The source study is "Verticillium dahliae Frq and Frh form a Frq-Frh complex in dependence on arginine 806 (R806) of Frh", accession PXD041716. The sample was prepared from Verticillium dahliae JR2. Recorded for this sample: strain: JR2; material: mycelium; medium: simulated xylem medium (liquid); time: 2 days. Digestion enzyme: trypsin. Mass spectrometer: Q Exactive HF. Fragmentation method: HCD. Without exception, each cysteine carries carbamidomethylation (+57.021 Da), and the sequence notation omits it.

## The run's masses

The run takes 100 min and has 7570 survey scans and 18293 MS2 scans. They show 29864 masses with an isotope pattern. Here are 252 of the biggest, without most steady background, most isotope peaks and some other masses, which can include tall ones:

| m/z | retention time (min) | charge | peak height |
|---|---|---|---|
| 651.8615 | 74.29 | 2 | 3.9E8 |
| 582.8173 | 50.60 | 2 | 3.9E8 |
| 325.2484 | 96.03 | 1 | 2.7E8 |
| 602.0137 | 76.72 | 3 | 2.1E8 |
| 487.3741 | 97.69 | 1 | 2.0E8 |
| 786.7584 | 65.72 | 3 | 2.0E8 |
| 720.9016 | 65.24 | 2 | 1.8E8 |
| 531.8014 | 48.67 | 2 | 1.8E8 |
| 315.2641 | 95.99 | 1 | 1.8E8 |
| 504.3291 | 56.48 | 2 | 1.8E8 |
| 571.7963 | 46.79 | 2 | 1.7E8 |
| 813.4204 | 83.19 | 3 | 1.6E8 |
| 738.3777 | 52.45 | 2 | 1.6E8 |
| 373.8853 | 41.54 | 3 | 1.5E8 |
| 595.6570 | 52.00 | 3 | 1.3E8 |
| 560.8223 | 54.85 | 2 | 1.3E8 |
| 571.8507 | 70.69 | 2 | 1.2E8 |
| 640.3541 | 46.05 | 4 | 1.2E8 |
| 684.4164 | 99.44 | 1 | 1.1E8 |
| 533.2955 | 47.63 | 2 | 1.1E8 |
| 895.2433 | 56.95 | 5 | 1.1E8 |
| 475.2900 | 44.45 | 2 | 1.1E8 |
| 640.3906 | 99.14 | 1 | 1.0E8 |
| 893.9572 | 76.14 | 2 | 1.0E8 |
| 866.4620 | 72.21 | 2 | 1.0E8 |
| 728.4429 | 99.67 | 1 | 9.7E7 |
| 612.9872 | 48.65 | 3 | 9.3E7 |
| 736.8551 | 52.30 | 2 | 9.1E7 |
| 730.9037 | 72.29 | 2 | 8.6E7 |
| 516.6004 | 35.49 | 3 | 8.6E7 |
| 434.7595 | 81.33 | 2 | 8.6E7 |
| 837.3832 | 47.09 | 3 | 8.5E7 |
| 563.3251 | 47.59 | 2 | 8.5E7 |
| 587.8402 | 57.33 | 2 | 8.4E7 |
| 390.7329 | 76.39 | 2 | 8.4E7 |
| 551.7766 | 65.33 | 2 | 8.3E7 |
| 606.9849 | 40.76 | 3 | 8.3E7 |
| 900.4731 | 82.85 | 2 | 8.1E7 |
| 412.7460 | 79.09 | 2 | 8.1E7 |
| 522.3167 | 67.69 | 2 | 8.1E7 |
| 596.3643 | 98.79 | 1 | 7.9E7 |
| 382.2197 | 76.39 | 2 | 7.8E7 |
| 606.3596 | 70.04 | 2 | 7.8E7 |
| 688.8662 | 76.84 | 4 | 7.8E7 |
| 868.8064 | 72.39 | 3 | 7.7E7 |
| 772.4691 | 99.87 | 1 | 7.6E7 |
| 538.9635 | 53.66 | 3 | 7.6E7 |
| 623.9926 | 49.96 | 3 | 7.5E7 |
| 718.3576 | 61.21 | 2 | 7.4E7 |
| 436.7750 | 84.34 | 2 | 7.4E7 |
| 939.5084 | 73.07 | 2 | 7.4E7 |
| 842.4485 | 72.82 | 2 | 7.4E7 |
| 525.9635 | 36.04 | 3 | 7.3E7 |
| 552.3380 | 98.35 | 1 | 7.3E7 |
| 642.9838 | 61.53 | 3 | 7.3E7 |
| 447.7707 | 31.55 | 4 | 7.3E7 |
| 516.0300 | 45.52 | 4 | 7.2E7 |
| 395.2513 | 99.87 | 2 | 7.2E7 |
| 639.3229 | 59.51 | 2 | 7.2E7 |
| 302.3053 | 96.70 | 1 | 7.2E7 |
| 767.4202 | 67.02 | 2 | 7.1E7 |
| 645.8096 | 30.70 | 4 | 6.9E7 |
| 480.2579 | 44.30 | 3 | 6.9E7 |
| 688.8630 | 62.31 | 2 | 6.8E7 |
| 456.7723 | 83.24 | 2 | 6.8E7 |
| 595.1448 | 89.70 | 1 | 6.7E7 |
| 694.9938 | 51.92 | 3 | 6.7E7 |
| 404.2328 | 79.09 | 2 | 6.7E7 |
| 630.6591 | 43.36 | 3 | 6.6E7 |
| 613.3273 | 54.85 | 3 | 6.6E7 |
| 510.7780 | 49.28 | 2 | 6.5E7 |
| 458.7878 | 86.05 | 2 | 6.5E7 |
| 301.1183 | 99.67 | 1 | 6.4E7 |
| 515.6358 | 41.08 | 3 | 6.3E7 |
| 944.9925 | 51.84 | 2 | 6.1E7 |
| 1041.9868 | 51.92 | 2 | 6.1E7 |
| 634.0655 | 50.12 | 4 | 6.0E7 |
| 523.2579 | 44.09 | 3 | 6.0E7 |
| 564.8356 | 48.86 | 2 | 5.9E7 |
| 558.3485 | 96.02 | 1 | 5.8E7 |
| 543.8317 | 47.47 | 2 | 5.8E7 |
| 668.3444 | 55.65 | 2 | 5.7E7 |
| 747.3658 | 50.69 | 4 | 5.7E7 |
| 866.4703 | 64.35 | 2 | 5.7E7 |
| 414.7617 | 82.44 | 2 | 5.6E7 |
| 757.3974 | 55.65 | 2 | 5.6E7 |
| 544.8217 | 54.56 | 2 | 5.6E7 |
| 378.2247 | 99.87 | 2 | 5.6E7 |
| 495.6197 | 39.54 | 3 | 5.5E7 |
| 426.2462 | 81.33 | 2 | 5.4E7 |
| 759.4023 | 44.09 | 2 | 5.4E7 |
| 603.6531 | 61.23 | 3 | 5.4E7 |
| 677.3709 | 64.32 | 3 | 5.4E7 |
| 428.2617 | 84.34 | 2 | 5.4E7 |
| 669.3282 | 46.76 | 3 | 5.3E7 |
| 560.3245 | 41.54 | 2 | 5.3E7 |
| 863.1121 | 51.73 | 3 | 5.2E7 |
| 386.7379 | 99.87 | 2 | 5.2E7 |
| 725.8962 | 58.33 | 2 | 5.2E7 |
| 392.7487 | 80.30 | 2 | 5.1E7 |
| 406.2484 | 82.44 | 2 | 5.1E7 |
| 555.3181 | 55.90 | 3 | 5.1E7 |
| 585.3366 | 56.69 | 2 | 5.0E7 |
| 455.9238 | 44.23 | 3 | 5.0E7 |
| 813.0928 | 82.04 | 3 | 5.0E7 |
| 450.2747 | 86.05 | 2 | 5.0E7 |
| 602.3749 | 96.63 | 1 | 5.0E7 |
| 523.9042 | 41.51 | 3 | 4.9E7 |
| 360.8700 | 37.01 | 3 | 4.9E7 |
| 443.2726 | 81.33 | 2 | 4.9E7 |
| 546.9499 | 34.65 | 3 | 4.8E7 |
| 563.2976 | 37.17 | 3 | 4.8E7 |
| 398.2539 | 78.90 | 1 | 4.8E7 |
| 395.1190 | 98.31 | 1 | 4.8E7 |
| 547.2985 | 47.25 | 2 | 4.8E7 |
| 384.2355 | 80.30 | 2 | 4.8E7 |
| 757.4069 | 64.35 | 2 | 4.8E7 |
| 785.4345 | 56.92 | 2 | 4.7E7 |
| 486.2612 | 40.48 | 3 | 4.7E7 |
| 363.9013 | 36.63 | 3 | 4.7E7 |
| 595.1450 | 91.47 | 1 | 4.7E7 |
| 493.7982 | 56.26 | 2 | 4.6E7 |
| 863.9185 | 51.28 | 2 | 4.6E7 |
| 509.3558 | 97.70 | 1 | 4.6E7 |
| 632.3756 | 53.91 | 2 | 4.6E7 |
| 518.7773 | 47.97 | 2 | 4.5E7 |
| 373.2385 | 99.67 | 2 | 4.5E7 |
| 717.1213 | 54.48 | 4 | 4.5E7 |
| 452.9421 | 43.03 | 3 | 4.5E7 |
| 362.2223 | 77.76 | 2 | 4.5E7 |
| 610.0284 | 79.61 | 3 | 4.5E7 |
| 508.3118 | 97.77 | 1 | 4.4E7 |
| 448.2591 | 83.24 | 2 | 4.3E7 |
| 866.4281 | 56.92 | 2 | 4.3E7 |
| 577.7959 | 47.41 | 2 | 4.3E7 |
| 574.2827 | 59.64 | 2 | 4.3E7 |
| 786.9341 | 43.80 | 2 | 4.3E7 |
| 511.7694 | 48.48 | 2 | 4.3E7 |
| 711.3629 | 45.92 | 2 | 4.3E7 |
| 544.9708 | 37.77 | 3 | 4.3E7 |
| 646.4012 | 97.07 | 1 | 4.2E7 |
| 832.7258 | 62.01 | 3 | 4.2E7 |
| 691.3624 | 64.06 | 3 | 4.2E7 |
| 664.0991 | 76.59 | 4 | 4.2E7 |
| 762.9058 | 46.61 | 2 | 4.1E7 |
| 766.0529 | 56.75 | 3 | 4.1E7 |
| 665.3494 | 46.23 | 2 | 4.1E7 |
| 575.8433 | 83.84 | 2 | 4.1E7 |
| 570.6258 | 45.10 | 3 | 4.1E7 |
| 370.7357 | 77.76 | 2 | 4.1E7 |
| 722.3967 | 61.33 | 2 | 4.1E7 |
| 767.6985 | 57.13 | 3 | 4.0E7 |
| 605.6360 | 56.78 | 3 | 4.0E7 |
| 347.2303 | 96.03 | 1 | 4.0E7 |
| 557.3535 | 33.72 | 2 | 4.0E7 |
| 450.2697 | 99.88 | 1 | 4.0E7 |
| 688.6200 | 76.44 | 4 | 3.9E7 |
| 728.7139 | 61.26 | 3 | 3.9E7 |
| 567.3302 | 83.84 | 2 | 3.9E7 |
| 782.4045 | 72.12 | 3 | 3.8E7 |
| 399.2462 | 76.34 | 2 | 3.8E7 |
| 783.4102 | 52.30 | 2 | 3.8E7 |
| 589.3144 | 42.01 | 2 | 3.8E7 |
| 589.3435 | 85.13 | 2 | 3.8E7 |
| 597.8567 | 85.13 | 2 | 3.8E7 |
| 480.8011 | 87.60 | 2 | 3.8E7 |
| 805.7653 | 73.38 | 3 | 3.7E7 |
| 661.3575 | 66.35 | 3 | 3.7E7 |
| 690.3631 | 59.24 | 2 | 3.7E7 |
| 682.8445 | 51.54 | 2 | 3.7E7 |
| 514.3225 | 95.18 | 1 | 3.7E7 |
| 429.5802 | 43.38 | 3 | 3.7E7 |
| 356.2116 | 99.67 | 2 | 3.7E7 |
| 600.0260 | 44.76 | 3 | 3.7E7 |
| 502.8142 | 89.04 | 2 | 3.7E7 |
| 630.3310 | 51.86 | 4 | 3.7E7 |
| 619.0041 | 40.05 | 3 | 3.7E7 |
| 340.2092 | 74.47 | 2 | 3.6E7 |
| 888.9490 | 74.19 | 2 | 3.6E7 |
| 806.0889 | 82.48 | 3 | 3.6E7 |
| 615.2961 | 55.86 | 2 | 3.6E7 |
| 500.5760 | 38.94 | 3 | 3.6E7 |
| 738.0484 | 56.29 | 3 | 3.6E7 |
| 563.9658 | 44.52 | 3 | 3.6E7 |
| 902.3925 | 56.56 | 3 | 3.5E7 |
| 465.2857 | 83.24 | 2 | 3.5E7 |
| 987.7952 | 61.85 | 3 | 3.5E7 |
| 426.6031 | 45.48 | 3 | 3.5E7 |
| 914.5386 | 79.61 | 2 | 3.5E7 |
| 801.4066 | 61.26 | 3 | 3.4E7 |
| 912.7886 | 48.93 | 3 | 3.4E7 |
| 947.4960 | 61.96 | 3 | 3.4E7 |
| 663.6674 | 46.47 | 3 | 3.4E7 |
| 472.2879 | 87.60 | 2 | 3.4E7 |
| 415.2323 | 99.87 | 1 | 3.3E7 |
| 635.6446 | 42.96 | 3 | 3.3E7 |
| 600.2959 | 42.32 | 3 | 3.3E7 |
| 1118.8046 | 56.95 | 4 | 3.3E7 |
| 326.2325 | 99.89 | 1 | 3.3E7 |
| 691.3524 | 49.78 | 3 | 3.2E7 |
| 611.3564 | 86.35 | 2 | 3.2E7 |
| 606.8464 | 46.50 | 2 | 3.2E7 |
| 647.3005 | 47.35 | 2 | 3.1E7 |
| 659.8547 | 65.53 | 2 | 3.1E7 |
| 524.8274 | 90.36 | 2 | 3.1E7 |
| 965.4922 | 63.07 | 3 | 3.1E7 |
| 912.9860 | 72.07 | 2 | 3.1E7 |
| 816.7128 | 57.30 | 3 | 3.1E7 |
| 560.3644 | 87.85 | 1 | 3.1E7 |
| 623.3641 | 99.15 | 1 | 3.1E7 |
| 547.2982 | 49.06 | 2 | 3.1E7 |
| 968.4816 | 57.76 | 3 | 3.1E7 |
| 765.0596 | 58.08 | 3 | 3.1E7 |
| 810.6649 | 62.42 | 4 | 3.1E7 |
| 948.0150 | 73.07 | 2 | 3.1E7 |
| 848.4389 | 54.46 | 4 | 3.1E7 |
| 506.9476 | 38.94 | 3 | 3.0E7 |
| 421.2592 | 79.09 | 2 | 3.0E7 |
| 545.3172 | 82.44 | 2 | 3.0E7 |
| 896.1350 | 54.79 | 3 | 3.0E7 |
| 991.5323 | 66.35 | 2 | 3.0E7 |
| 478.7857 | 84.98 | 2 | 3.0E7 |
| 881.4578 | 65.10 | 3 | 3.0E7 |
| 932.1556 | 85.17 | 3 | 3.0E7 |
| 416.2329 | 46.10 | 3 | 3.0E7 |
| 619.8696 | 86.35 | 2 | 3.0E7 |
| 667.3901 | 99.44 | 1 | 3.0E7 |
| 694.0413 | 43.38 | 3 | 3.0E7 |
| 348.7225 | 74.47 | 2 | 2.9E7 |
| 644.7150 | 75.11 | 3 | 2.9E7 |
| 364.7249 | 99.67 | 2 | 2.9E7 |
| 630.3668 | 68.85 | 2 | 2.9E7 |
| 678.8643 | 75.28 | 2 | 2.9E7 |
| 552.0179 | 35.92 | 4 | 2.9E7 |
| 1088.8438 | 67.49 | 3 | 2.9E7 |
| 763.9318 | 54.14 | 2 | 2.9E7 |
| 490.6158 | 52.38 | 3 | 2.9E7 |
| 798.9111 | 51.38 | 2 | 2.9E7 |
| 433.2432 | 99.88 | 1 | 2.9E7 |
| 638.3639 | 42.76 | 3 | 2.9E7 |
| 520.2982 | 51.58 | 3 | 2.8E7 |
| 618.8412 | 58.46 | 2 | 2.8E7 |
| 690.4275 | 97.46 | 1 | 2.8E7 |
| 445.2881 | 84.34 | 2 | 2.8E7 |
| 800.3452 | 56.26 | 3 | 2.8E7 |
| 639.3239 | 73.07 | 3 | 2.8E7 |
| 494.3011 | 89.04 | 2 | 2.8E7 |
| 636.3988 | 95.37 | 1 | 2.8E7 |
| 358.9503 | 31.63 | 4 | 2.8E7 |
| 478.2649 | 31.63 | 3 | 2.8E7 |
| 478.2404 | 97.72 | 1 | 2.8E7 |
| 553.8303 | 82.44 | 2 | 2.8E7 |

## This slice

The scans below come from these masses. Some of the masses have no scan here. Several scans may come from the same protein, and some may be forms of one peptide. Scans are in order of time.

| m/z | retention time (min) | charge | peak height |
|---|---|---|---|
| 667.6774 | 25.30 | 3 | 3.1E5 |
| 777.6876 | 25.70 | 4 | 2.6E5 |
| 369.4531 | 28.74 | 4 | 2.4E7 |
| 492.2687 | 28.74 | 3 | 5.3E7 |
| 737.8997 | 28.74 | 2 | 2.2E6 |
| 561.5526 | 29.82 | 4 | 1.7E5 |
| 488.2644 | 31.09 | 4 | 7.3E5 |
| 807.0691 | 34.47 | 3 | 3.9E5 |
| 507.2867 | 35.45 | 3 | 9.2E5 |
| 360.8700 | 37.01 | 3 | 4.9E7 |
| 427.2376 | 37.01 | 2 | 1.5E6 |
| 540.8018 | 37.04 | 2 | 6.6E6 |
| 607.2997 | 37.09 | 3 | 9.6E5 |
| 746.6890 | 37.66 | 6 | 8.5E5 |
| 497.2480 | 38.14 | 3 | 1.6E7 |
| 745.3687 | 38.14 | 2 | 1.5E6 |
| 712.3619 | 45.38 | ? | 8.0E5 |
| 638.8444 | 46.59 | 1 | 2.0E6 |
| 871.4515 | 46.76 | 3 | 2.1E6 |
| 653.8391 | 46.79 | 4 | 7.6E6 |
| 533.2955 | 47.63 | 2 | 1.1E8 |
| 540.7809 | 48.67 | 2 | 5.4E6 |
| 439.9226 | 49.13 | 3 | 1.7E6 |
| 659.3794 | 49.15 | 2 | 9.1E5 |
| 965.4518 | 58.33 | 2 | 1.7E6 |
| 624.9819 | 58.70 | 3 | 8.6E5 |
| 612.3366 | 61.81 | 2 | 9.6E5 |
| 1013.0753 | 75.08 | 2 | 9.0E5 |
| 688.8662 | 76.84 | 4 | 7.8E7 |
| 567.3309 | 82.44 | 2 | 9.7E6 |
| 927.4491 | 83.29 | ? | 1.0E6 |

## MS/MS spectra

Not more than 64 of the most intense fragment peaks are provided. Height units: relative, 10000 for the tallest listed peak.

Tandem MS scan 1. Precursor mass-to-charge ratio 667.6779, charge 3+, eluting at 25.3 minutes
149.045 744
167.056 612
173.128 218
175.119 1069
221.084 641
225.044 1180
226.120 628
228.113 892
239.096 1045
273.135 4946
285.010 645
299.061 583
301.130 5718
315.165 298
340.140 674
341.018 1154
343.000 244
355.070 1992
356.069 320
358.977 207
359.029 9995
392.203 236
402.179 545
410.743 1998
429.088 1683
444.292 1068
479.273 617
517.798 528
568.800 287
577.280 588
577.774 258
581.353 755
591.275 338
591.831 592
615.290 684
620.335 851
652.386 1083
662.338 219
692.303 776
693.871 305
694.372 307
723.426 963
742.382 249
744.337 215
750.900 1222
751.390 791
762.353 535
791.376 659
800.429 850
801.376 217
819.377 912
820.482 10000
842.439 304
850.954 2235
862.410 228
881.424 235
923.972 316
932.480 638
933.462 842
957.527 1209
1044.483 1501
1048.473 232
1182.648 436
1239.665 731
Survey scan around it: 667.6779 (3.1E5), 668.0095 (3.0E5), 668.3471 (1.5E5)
Peptide candidates: {"HYTVNFGPQHPAAHGVLR": "99%"}
From: NADH-quinone oxidoreductase subunit D domain-containing protein (BJF96_g2120, A0A2J8F3R4)
Identified fragments:
175.119 y1
226.120 internal PQ
273.135 a2
301.130 b2
315.165 internal TVN
402.179 b3
410.743 y8^2
444.292 y4
479.273 y9^2
581.353 y5
591.275 b10^2
591.831 y11^2
615.290 b5
620.335 y12^2
652.386 y6
693.871 y13^2
694.372 y13^2+i
723.426 y7
742.382 y14-NH3^2
744.337 b6-H2O
750.900 y14^2
762.353 b6
800.429 y15^2
801.376 b7-H2O
819.377 b7
820.482 y8
842.439 y16-NH3^2
850.954 y16^2
923.972 y17-NH3^2
932.480 y17^2
957.527 y9
1044.483 b9
1182.648 y11
1239.665 y12

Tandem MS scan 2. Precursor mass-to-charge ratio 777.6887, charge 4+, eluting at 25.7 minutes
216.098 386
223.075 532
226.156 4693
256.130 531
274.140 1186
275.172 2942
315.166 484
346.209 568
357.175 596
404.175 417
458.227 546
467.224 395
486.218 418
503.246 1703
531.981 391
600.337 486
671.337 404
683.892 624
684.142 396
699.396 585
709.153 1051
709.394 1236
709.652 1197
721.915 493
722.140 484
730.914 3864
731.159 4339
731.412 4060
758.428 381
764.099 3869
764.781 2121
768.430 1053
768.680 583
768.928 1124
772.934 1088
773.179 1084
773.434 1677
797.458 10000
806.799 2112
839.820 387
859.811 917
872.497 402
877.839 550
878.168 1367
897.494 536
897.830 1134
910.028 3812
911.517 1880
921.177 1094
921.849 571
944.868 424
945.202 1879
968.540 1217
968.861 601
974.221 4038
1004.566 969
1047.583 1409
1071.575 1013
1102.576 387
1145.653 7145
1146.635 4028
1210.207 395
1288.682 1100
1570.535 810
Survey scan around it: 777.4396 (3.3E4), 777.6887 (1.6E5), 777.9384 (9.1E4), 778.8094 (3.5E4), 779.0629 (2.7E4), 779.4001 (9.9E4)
Peptide candidates: {"SVSTTNVKPVSSTPKPVVARPVASSVNAAAGK picked at isotope +1": "99%"}
From: GYF domain-containing protein (VDGE_08127, A0A444RNI4)
Identified fragments:
216.098 internal TN
226.156 internal KP
256.130 b3-H2O
274.140 b3
275.172 y3
315.166 internal TNV
346.209 y4
357.175 b4-H2O
404.175 internal STTN
458.227 b5-H2O
531.981 y17^3
671.337 b7-H2O
699.396 y15^2
709.153 y29^4
730.914 y30^4
731.159 y30^4+i
731.412 y30^4+2i
764.099 y24^3
768.430 b23^3
772.934 parent-H2O^4
773.179 parent-NH3^4
773.434 parent-NH3^4+i
797.458 y17^2
806.799 y25^3
839.820 y26^3
877.839 y27^3
878.168 y27^3+i
897.494 b27^3
897.830 b27^3+i
910.028 y19^2
911.517 y28^3
921.177 b28^3
944.868 b29^3
945.202 y29^3
968.540 b30^3
974.221 y30^3
1047.583 y22^2
1071.575 y12
1145.653 y24^2
1288.682 b13

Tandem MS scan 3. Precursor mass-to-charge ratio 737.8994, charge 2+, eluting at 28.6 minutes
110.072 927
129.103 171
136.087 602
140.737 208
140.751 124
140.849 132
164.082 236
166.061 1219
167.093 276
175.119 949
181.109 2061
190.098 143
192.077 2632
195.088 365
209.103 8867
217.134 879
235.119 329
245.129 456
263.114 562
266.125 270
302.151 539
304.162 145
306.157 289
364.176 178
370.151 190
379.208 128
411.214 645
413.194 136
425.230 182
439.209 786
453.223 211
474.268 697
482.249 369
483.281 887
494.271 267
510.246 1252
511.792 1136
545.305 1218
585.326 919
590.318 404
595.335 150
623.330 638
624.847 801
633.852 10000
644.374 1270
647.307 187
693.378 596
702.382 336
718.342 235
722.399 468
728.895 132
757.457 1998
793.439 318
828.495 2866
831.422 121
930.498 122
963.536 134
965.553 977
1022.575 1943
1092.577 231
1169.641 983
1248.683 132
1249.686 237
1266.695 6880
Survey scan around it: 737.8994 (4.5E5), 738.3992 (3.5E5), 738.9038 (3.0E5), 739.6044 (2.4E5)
Peptide candidates: {"AHPFGHALVAGIER": "99%"}
From: 60S ribosomal protein L27 (BJF96_g5048, A0A2J8EWI2)
Identified fragments:
110.072 imm(H)
167.093 internal GH-CO
175.119 y1
181.109 a2
195.088 internal GH
209.103 b2
217.134 internal PF-CO
235.119 internal HP
245.129 internal PF
266.125 internal GHA
302.151 internal PFG
304.162 y2
306.157 b3
379.208 internal GHAL
413.194 internal FGHA
425.230 a4
439.209 internal HPFG
453.223 b4
474.268 y4
482.249 a5
483.281 y9^2
510.246 b5
511.792 y10^2
545.305 y5
585.326 y11^2
623.330 internal PFGHAL
624.847 y12-H2O^2
633.852 y12^2
644.374 y6
647.307 b6
693.378 y13-H2O^2
702.382 y13^2
718.342 b7
728.895 parent-H2O^2
757.457 y7
828.495 y8
831.422 b8
930.498 b9
965.553 y9
1022.575 y10
1169.641 y11
1248.683 y12-H2O
1266.695 y12

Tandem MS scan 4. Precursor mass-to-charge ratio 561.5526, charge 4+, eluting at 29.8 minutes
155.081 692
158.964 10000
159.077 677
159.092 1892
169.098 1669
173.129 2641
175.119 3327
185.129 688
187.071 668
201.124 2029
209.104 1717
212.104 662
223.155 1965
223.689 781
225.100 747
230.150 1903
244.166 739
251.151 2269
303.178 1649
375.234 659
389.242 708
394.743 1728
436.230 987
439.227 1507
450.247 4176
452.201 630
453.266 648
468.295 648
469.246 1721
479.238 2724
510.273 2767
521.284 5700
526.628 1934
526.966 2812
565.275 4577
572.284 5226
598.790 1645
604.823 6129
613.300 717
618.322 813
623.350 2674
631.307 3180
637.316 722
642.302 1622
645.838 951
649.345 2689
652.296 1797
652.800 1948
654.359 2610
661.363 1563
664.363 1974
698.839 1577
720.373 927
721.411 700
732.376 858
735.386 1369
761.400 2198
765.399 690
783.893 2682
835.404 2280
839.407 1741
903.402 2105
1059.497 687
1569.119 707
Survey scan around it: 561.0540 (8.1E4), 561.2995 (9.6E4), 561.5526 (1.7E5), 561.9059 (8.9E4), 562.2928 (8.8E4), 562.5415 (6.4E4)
Peptide candidates: {"KGRPAPAVQTSDVVDAQAFGAR picked at isotope +2": "99%"}
From: Actin cytoskeleton-regulatory complex protein SLA1 (VDGE_08851, A0A444S4X5)
Identified fragments:
169.098 b2-NH3
175.119 y1
303.178 y3
389.242 b8^2
450.247 y4
453.266 b9^2
521.284 y5
604.823 b12^2
645.838 b13-NH3^2
649.345 y6
654.359 b13^2
720.373 y7
761.400 b15^2
835.404 y8

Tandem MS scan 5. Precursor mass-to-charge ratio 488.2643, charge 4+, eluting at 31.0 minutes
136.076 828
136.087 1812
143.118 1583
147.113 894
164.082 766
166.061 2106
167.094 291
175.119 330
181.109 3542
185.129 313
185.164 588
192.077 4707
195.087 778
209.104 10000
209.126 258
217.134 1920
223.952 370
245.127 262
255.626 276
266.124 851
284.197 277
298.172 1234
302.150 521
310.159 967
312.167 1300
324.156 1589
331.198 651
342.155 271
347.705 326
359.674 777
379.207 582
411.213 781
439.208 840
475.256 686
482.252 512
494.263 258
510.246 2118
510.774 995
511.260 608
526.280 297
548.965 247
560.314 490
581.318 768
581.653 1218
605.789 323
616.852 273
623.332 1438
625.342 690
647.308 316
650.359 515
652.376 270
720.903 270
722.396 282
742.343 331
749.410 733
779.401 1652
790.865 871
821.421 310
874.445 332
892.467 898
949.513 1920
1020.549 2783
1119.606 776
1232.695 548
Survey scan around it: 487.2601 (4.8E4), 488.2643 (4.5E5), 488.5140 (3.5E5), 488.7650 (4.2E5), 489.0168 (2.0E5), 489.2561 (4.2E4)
Compared with scan 3, the neutral mass is about 475.24 Da heavier. Shared peaks include scan 3's b2, b5 and b6. Shifted by that mass: scan 3's y1 to 650.359 (y5 here), y2 to 779.401 (y6 here), y4 to 949.513 (y8 here), y5 to 1020.549 (y9 here), y6 to 1119.606 (y10 here).
Peptide candidates: {"AHPFGHALVAGIERYPSK": "99%"}
From: 60S ribosomal protein L27 (BJF96_g5048, A0A2J8EWI2)
Identified fragments:
136.076 imm(Y)
147.113 y1
167.094 internal GH-CO
181.109 a2
185.129 internal AL
195.087 internal GH
209.104 b2
217.134 internal PF-CO
245.127 internal PF
255.626 b5^2
266.124 internal GHA
284.197 internal ALV
298.172 y7^3
302.150 internal PFG
324.156 b6^2
331.198 y3
342.155 internal FGH
359.674 b7^2
379.207 internal GHAL
439.208 internal HPFG
475.256 y8^2
482.252 a5
494.263 y4
510.246 b5
510.774 y9^2
548.965 y15^3
560.314 y10^2
581.318 y16^3
581.653 y16^3+i
616.852 y11^2
623.332 internal PFGHAL
647.308 b6
650.359 y5
652.376 y12^2
720.903 y13^2
749.410 y14^2
779.401 y6
949.513 y8
1020.549 y9
1119.606 y10
1232.695 y11

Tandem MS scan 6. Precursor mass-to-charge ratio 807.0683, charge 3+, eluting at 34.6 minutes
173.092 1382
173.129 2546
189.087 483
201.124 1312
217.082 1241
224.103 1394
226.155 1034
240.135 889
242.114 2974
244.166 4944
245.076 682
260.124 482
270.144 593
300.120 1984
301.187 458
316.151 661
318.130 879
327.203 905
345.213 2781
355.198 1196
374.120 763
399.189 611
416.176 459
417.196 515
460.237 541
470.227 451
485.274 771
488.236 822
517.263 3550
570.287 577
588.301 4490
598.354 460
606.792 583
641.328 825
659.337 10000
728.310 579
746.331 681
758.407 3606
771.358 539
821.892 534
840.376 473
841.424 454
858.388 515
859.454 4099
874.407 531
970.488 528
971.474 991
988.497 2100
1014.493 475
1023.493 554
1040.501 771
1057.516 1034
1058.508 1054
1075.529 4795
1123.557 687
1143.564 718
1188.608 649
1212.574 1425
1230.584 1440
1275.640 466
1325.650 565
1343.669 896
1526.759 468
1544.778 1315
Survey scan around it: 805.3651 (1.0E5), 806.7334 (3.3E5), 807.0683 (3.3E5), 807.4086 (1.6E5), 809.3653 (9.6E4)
Peptide candidates: {"ATSIDEEKPTASISETVAAGDTPK picked at isotope +1": "99%"}
From: Uncharacterized protein (BJF96_g2424, A0AA44WNW9)
Identified fragments:
173.092 b2
173.129 internal SI-CO
189.087 internal TS
201.124 internal SI
217.082 internal SE
226.155 y2-H2O
242.114 b3-H2O
244.166 y2
245.076 internal DE
260.124 b3
270.144 internal PTA
300.120 internal SET-H2O
316.151 internal SID
318.130 internal SET
327.203 y3-H2O
345.213 y3
355.198 b4-H2O
374.120 internal DEE
417.196 internal TSID
460.237 y4
470.227 b5-H2O
488.236 b5
517.263 y5
570.287 y6-H2O
588.301 y6
606.792 b12-H2O^2
641.328 y7-H2O
659.337 y7
728.310 b7-H2O
758.407 y8
821.892 b16-H2O^2
859.454 y9
874.407 b8
970.488 y10-H2O
971.474 b9
988.497 y10
1014.493 y20-H2O^2
1023.493 y20^2
1057.516 y11-H2O
1058.508 y11-NH3
1075.529 y11
1123.557 y22^2
1143.564 b11
1188.608 y12
1212.574 b12-H2O
1230.584 b12
1275.640 y13
1325.650 b13-H2O
1343.669 b13
1526.759 y16-H2O
1544.778 y16

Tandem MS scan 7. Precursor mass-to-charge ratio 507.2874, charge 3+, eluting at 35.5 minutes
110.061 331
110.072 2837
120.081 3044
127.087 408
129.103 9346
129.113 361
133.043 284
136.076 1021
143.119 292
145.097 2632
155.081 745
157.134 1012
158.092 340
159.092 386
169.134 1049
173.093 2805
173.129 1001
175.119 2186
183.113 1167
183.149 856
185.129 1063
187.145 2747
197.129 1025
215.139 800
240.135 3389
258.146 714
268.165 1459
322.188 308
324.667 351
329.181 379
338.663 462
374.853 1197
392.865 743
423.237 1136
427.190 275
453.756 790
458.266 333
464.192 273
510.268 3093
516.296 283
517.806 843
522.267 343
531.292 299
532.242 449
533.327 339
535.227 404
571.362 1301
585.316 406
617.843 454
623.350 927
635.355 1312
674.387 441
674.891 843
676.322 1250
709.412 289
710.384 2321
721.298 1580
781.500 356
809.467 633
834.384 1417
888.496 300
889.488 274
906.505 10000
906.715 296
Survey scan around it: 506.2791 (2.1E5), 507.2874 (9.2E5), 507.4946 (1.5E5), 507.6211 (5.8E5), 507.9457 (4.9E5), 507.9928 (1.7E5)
Peptide candidates: {"ATLAEKPVSLSTFR": "99%"}
From: histidinol-phosphatase (VDGE_10438, A0A444RU50)
Identified fragments:
120.081 imm(F)
129.113 imm(R)
145.097 a2
155.081 b2-H2O
157.134 internal LA-CO
158.092 y1-NH3
169.134 internal PV-CO
173.093 b2
175.119 y1
185.129 internal LA
187.145 internal TL-CO
197.129 internal PV
215.139 internal TL
240.135 internal EK-H2O
258.146 internal EK
268.165 b3-H2O
322.188 y2
329.181 internal AEK
423.237 y3
453.756 y8^2
510.268 y4
517.806 y9^2
617.843 y11^2
623.350 y5
674.387 y12^2
710.384 y6
888.496 y8-H2O
906.505 y8

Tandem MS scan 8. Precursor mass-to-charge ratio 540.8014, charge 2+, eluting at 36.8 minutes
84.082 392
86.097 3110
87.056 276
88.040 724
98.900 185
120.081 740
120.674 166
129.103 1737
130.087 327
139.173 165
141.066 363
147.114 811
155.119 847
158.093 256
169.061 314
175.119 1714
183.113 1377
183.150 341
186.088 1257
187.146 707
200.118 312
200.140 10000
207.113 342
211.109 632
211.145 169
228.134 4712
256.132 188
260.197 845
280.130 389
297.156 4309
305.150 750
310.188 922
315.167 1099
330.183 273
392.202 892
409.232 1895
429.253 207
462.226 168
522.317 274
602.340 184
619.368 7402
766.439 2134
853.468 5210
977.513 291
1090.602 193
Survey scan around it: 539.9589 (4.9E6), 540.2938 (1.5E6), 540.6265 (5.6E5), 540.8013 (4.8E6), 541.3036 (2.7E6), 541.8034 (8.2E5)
Peptide candidates: {"NLSFPLPHR": "99%"}
From: Large ribosomal subunit protein eL20 domain-containing protein (VDGE_01079, A0A444SA38)
Identified fragments:
86.097 imm(L/I)
87.056 a1
120.081 imm(F)
158.093 y1-NH3
175.119 y1
183.150 internal PL-CO
200.140 a2
211.109 b2-NH3
211.145 internal PL
228.134 b2
297.156 b3-H2O
310.188 y5^2
315.167 b3
392.202 y3-NH3
409.232 y3
522.317 y4
602.340 y5-NH3
619.368 y5
766.439 y6
853.468 y7

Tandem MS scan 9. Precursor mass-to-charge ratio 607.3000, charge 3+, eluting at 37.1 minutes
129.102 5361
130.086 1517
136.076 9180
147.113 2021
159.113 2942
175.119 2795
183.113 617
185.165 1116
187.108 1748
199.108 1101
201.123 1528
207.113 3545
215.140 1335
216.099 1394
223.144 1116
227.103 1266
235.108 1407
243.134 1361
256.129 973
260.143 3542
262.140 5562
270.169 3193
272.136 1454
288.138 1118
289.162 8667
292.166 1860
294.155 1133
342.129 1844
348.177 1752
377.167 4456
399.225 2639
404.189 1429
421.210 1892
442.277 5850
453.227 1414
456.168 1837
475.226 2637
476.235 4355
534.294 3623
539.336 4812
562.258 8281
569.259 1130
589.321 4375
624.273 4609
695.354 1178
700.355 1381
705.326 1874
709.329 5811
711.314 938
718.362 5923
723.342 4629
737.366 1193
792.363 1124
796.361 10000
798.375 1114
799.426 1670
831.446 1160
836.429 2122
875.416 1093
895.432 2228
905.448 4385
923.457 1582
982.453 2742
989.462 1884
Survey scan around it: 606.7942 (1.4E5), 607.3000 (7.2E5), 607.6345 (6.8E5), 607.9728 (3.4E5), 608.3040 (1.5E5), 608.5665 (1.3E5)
Peptide candidates: {"YKEIPEDNIELVDDK": "99%"}
From: Translation machinery-associated protein 22 (BJF96_g2308, A0A2J8DMG9)
Identified fragments:
129.102 y1-H2O
130.086 y1-NH3
136.076 imm(Y)
147.113 y1
262.140 y2
292.166 b2
342.129 internal PED
377.167 y3
421.210 b3
476.235 y4
534.294 b4
569.259 internal PEDNI
589.321 y5
700.355 y12^2
718.362 y6
831.446 y7
875.416 b7
989.462 b8

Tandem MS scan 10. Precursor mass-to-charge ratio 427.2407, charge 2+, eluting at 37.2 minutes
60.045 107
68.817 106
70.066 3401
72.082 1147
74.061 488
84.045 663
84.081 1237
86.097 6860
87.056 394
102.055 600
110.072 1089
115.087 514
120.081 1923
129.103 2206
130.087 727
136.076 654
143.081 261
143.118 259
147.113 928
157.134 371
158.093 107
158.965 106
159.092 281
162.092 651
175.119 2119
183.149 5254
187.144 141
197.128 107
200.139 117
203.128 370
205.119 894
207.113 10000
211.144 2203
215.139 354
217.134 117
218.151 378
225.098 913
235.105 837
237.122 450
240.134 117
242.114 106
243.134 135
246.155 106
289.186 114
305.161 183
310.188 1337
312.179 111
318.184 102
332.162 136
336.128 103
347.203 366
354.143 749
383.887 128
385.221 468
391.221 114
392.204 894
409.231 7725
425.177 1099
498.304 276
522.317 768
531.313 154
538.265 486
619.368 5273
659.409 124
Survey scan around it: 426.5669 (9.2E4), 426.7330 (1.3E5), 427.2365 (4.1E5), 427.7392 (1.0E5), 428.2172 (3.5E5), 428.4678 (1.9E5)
Against scan 8, this peptide measures about 227.12 Da lighter. The two peak together, so the shorter may have broken off the longer in the ion source. Shared peaks include scan 8's y1, y3, y4, y5 and y5^2.
Peptide candidates: {"SFPLPHR": "98%"}
From: Large ribosomal subunit protein eL20 domain-containing protein (VDGE_01079, A0A444SA38)
Identified fragments:
60.045 a1
70.066 imm(P)
86.097 imm(L/I)
110.072 imm(H)
120.081 imm(F)
158.093 y1-NH3
175.119 y1
183.149 internal PL-CO
207.113 a2
211.144 internal PL
235.105 b2
310.188 y5^2
312.179 y2
332.162 b3
391.221 y3-H2O
392.204 y3-NH3
409.231 y3
522.317 y4
619.368 y5

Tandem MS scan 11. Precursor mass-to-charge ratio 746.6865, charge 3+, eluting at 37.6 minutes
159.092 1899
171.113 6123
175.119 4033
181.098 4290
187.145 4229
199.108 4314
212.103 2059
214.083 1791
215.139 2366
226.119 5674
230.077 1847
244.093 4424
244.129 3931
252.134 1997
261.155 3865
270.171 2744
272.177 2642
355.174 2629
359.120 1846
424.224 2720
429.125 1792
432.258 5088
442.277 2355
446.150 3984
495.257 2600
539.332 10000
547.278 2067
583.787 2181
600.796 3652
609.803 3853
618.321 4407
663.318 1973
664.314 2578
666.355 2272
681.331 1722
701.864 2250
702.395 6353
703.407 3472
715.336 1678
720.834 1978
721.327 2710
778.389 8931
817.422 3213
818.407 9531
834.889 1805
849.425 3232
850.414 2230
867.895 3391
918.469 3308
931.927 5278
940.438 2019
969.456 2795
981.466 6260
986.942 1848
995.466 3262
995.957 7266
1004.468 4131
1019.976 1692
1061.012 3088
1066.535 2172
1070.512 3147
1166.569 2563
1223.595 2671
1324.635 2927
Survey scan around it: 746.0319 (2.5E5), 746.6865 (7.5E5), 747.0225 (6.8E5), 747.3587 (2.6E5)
Peptide candidates: none found

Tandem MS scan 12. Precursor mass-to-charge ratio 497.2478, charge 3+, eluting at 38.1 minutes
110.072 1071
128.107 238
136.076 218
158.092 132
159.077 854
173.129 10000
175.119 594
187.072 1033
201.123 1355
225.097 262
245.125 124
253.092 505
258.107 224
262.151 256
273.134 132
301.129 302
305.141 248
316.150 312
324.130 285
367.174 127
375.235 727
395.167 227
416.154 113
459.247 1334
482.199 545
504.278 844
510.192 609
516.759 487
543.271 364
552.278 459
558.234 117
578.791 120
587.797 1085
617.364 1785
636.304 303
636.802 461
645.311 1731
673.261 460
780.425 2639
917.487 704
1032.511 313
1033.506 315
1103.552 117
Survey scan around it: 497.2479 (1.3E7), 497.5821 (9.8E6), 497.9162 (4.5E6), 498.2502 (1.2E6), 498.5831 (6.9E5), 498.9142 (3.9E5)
Peptide candidates: {"SLDAADHYIELSR": "99%"}
From: Enoyl reductase (ER) domain-containing protein (BJF96_g212, A0A2J8F1L9)
Identified fragments:
110.072 imm(H)
136.076 imm(Y)
158.092 y1-NH3
159.077 internal DA-CO
173.129 a2
175.119 y1
187.072 internal DA
201.123 b2
225.097 internal DH-CO
245.125 y2-NH3
253.092 internal DH
258.107 internal DAA
262.151 y2
273.134 internal HY-CO
301.129 internal HY
316.150 b3
324.130 internal ADH
375.235 y3
395.167 internal AADH
416.154 internal DHY
459.247 y7^2
504.278 y4
516.759 y8^2
543.271 y9-H2O^2
552.278 y9^2
578.791 y10-H2O^2
587.797 y10^2
617.364 y5
636.304 y11-H2O^2
636.802 y11-NH3^2
645.311 y11^2
780.425 y6
917.487 y7
1032.511 y8
1033.506 y8+i
1103.552 y9

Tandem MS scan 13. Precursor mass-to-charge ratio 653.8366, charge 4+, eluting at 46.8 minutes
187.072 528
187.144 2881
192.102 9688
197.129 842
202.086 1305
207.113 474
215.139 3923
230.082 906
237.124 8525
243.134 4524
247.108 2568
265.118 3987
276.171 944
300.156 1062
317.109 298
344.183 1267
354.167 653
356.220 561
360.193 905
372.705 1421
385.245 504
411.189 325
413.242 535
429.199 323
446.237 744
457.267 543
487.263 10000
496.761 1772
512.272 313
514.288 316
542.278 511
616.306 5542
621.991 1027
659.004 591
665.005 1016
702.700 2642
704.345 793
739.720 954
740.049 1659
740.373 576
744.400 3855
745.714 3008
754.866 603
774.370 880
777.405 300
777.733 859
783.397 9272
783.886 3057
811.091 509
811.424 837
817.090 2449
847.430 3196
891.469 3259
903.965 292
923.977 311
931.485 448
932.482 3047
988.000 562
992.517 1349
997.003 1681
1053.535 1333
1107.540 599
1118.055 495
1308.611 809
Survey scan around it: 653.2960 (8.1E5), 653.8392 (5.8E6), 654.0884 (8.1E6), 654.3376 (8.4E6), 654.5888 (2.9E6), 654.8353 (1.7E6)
Peptide candidates: {"YTLELEGLKGTVSNDTFKEPSQR": "99%"}
From: 60S ribosomal protein L27 (BJF96_g5048, A0A2J8EWI2)
Identified fragments:
187.072 internal EG
187.144 internal TL-CO
197.129 internal TL-H2O
215.139 internal TL
237.124 a2
243.134 internal LE
247.108 b2-H2O
265.118 b2
276.171 internal FK
300.156 internal LEG
317.109 internal SND
344.183 internal TLE
356.220 internal LEL
360.193 b3-H2O
372.705 y6^2
413.242 internal LEGL
429.199 internal ELEG
446.237 y7^2
457.267 internal TLEL
487.263 y4
496.761 y8^2
616.306 y5
621.991 y17^3
665.005 y18^3
702.700 y19^3
704.345 y12^2
744.400 y6
745.714 y20^3
754.866 y13^2
774.370 y14-H2O^2
817.090 y22^3
847.430 y15^2
891.469 y7
903.965 y16^2
923.977 y17-NH3^2
932.482 y17^2
988.000 y18-H2O^2
992.517 y8
997.003 y18^2
1107.540 y9
1308.611 y11

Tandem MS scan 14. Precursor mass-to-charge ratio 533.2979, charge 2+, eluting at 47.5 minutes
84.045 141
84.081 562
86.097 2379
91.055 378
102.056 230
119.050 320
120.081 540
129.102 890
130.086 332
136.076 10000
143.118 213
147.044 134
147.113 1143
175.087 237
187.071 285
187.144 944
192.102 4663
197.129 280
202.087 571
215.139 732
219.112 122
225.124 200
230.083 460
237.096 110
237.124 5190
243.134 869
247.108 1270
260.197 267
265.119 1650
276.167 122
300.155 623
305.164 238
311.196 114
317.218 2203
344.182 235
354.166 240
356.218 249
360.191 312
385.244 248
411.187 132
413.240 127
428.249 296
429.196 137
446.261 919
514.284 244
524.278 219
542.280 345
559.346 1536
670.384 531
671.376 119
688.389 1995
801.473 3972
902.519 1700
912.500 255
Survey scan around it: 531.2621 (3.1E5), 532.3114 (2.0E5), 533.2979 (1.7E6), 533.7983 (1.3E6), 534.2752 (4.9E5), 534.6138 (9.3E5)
Peptide candidates: {"YTLELEGLK": "99%"}
From: 60S ribosomal protein L27 (BJF96_g5048, A0A2J8EWI2)
Identified fragments:
84.045 imm(E-H2O)
84.081 imm(K-NH3)
86.097 imm(L/I)
102.056 imm(E)
129.102 y1-H2O
130.086 y1-NH3
136.076 imm(Y)
147.113 y1
187.071 internal EG
187.144 internal TL-CO
197.129 internal TL-H2O
215.139 internal TL
225.124 internal LE-H2O
237.124 a2
243.134 internal LE
247.108 b2-H2O
260.197 y2
265.119 b2
300.155 internal LEG
317.218 y3
344.182 internal TLE
356.218 internal LEL
360.191 b3-H2O
413.240 internal LEGL
428.249 y4-H2O
429.196 internal ELEG
446.261 y4
559.346 y5
670.384 y6-H2O
688.389 y6
801.473 y7
902.519 y8

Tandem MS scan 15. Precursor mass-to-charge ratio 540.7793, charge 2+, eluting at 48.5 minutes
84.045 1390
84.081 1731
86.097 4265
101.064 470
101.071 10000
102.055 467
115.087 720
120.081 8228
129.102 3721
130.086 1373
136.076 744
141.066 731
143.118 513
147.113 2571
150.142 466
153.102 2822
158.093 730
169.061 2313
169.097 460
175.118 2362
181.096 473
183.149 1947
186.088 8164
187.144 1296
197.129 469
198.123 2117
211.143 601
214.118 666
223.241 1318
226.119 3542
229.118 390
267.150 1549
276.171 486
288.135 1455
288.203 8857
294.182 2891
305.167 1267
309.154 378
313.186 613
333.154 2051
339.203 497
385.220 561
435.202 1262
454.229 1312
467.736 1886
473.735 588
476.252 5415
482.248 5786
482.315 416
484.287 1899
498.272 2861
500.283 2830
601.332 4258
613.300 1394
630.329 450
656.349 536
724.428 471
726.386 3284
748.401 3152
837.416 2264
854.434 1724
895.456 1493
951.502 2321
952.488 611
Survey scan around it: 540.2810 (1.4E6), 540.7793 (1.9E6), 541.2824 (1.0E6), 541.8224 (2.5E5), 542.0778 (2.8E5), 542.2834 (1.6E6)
Peptide candidates: {"ANFFTPDLR": "99%"}
From: GYF domain-containing protein (VDGE_08127, A0A444RNI4)
Identified fragments:
86.097 imm(L/I)
120.081 imm(F)
158.093 a2
169.061 b2-NH3
175.118 y1
186.088 b2
288.203 y2
333.154 b3
385.220 y3-H2O
500.283 y4
601.332 y5
748.401 y6
895.456 y7

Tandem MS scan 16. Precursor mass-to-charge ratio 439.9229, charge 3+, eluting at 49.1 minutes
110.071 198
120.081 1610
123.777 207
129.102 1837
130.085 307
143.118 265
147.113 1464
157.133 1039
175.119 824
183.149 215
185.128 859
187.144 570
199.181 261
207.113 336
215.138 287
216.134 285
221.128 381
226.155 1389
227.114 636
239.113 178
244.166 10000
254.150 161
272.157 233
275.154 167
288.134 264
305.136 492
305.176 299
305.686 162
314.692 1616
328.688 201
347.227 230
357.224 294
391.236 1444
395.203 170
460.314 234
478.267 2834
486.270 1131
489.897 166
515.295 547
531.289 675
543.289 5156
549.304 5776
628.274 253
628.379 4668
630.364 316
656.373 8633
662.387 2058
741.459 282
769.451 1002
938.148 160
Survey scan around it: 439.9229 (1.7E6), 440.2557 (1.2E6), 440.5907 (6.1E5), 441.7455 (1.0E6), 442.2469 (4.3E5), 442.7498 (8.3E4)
Peptide candidates: {"SRIEGLLASFPK": "99%"}
From: Coatomer subunit delta (BJF96_g4551, A0A2J8EXR8)
Identified fragments:
120.081 imm(F)
129.102 y1-H2O
130.085 y1-NH3
147.113 y1
157.133 internal LA-CO
185.128 internal LA
226.155 y2-H2O
227.114 b2-NH3
244.166 y2
275.154 y5^2
328.688 b6^2
357.224 b3
391.236 y3
478.267 y4
486.270 b4
515.295 a5
531.289 y5-H2O
543.289 b5
549.304 y5
628.379 a6
656.373 b6
662.387 y6
741.459 a7
769.451 b7

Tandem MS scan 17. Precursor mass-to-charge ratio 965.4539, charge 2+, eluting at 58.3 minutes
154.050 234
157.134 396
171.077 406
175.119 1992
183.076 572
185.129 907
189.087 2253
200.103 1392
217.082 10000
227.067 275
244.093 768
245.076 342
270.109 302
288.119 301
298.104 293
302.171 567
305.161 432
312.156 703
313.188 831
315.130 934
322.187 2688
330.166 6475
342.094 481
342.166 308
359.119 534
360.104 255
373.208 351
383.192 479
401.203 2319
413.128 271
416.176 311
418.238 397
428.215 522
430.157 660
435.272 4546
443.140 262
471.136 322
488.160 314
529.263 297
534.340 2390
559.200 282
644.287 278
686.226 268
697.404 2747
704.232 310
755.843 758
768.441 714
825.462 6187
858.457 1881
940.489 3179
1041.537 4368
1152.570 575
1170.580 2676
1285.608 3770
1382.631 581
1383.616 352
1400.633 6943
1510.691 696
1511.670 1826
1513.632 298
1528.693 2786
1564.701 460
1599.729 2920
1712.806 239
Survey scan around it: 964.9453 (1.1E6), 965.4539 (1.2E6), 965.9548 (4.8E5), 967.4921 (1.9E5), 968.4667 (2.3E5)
Peptide candidates: no reliable match

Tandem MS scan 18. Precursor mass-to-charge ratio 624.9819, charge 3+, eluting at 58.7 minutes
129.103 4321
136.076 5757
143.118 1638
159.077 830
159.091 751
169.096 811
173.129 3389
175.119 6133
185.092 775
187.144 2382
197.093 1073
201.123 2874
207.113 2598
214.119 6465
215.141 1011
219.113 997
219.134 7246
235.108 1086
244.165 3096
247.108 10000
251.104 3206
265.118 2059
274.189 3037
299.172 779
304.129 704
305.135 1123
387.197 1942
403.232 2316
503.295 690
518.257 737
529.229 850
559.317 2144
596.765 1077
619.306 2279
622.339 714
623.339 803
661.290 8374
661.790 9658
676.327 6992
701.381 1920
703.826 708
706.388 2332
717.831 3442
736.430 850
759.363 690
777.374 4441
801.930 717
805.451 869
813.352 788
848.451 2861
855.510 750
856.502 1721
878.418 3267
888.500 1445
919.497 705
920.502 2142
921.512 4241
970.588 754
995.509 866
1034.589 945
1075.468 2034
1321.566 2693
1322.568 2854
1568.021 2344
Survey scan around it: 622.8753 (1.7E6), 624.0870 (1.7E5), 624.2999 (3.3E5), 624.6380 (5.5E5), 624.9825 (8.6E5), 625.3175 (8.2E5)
Peptide candidates: {"KSLDLGSFFTTGTDEVR": "99%"}
From: Obg-like ATPase 1 (BJF96_g7614, A0A2J8BWH0)
Identified fragments:
175.119 y1
274.189 y2
403.232 y3
518.257 y4
619.306 y5
676.327 y6
701.381 b7
759.363 y7-H2O
777.374 y7
848.451 b8
878.418 y8
995.509 b9

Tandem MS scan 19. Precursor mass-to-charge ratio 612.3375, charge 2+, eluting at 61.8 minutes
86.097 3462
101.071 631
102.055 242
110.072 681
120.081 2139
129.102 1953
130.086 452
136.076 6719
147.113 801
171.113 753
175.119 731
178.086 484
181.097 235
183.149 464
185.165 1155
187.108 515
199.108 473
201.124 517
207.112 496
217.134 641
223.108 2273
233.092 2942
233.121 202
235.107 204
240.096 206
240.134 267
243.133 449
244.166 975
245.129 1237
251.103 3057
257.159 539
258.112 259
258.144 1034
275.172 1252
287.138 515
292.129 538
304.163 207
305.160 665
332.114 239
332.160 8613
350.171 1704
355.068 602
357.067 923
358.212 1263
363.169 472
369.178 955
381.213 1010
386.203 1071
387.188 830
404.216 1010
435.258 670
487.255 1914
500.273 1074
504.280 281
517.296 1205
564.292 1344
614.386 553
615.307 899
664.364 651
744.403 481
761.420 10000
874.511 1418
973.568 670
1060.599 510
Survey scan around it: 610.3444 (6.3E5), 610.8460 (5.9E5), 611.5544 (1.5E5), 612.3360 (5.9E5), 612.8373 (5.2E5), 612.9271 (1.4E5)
Peptide candidates: {"YSVIPFLEQK": "99%"}
From: Heat shock protein 78 (BJF96_g4828, A0AA45AM61)
Identified fragments:
86.097 imm(L/I)
101.071 imm(Q)
102.055 imm(E)
120.081 imm(F)
129.102 y1-H2O
130.086 y1-NH3
136.076 imm(Y)
147.113 y1
187.108 internal SV
217.134 internal PF-CO
223.108 a2
233.092 b2-H2O
243.133 internal LE
245.129 internal PF
251.103 b2
257.159 y2-H2O
258.144 y2-NH3
275.172 y2
332.160 b3-H2O
350.171 b3
358.212 internal IPF
381.213 y6^2
386.203 y3-H2O
387.188 y3-NH3
404.216 y3
487.255 internal PFLE
500.273 y4-NH3
517.296 y4
664.364 y5
744.403 y6-NH3
761.420 y6
874.511 y7
973.568 y8
1060.599 y9

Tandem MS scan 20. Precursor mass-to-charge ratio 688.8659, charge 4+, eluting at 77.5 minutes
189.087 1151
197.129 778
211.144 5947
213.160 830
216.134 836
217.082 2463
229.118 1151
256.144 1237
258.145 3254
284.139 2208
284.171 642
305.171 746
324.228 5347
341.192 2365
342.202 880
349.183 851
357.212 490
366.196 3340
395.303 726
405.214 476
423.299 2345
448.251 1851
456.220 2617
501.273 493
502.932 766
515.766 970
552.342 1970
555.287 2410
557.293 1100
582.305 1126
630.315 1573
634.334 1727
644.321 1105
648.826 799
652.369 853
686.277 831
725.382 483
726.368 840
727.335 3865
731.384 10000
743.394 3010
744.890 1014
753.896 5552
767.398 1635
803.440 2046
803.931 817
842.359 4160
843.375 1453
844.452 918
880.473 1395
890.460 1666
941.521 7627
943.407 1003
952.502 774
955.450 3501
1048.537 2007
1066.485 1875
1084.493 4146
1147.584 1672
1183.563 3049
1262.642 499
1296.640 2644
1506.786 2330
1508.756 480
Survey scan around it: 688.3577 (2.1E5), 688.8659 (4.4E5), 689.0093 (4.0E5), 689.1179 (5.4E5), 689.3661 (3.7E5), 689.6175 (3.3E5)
Peptide candidates: not identified

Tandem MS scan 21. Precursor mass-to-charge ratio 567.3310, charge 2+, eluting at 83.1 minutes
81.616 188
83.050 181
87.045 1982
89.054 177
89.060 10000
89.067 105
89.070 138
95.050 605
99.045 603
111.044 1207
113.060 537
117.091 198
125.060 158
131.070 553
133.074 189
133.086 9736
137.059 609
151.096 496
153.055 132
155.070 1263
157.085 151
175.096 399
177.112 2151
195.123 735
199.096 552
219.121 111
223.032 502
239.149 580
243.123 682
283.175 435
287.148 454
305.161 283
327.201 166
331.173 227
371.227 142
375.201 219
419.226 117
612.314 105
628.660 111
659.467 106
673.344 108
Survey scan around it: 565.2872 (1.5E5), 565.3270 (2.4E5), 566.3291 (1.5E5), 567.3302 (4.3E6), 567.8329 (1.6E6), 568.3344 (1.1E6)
Peptide candidates: no confident match

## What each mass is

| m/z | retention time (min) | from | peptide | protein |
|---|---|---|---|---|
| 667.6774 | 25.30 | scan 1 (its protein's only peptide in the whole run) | HYTVNFGPQHPAAHGVLR | NADH-quinone oxidoreductase subunit D domain-containing protein (A0A2J8F3R4) (rests on one peptide) |
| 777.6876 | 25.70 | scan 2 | SVSTTNVKPVSSTPKPVVARPVASSVNAAAGK picked at isotope +1 | GYF domain-containing protein (A0A444RNI4) |
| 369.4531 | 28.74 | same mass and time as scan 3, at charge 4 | AHPFGHALVAGIER | 60S ribosomal protein L27 (A0A2J8EWI2) |
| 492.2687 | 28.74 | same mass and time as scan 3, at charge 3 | AHPFGHALVAGIER | 60S ribosomal protein L27 (A0A2J8EWI2) |
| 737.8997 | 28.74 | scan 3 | AHPFGHALVAGIER | 60S ribosomal protein L27 (A0A2J8EWI2) |
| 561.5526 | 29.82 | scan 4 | KGRPAPAVQTSDVVDAQAFGAR picked at isotope +2 | Actin cytoskeleton-regulatory complex protein SLA1 (A0A444S4X5) |
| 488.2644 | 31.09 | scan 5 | AHPFGHALVAGIERYPSK | 60S ribosomal protein L27 (A0A2J8EWI2) |
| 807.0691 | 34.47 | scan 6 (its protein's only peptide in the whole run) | ATSIDEEKPTASISETVAAGDTPK picked at isotope +1 | Uncharacterized protein (A0AA44WNW9) (rests on one peptide) |
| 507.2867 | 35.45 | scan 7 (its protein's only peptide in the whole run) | ATLAEKPVSLSTFR | histidinol-phosphatase (A0A444RU50) (rests on one peptide) |
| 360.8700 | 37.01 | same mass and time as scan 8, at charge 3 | NLSFPLPHR | Large ribosomal subunit protein eL20 domain-containing protein (A0A444SA38) |
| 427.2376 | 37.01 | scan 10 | SFPLPHR | Large ribosomal subunit protein eL20 domain-containing protein (A0A444SA38) |
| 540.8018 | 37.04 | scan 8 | NLSFPLPHR | Large ribosomal subunit protein eL20 domain-containing protein (A0A444SA38) |
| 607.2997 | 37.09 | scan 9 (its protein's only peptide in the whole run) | YKEIPEDNIELVDDK | Translation machinery-associated protein 22 (A0A2J8DMG9) (rests on one peptide) |
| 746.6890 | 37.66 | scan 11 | no label | - |
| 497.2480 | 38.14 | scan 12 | SLDAADHYIELSR | Enoyl reductase (ER) domain-containing protein (A0A2J8F1L9) |
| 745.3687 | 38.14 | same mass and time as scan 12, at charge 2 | SLDAADHYIELSR | Enoyl reductase (ER) domain-containing protein (A0A2J8F1L9) |
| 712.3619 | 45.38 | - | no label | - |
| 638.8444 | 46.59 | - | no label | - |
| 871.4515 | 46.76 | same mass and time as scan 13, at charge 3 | YTLELEGLKGTVSNDTFKEPSQR | 60S ribosomal protein L27 (A0A2J8EWI2) |
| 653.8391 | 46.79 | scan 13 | YTLELEGLKGTVSNDTFKEPSQR | 60S ribosomal protein L27 (A0A2J8EWI2) |
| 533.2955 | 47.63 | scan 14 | YTLELEGLK | 60S ribosomal protein L27 (A0A2J8EWI2) |
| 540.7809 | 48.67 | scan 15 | ANFFTPDLR | GYF domain-containing protein (A0A444RNI4) |
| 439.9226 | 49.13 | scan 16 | SRIEGLLASFPK | Coatomer subunit delta (A0A2J8EXR8) |
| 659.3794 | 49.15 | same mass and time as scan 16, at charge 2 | SRIEGLLASFPK | Coatomer subunit delta (A0A2J8EXR8) |
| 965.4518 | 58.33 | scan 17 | no label | - |
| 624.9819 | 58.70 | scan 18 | KSLDLGSFFTTGTDEVR | Obg-like ATPase 1 (A0A2J8BWH0) |
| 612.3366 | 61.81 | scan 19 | YSVIPFLEQK | Heat shock protein 78 (A0AA45AM61) |
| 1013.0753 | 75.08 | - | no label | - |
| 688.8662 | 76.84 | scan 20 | no label | - |
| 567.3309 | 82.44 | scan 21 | probably an ethoxylated polymer, in a series 44.026 Da apart in neutral mass | - |
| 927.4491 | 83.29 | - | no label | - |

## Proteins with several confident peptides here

- Scans 2 and 15: 2 peptides of GYF domain-containing protein (VDGE_08127, A0A444RNI4). These scans cover residues 736-744 and 1304-1335 of its 1468 residues.
- Scans 3, 5, 13 and 14: 4 peptides of 60S ribosomal protein L27 (BJF96_g5048, A0A2J8EWI2). These scans cover residues 34-51 and 84-106 of its 135 residues.
- Scans 8 and 10: 2 peptides of Large ribosomal subunit protein eL20 domain-containing protein (VDGE_01079, A0A444SA38). These scans cover residues 188-196 of its 215 residues.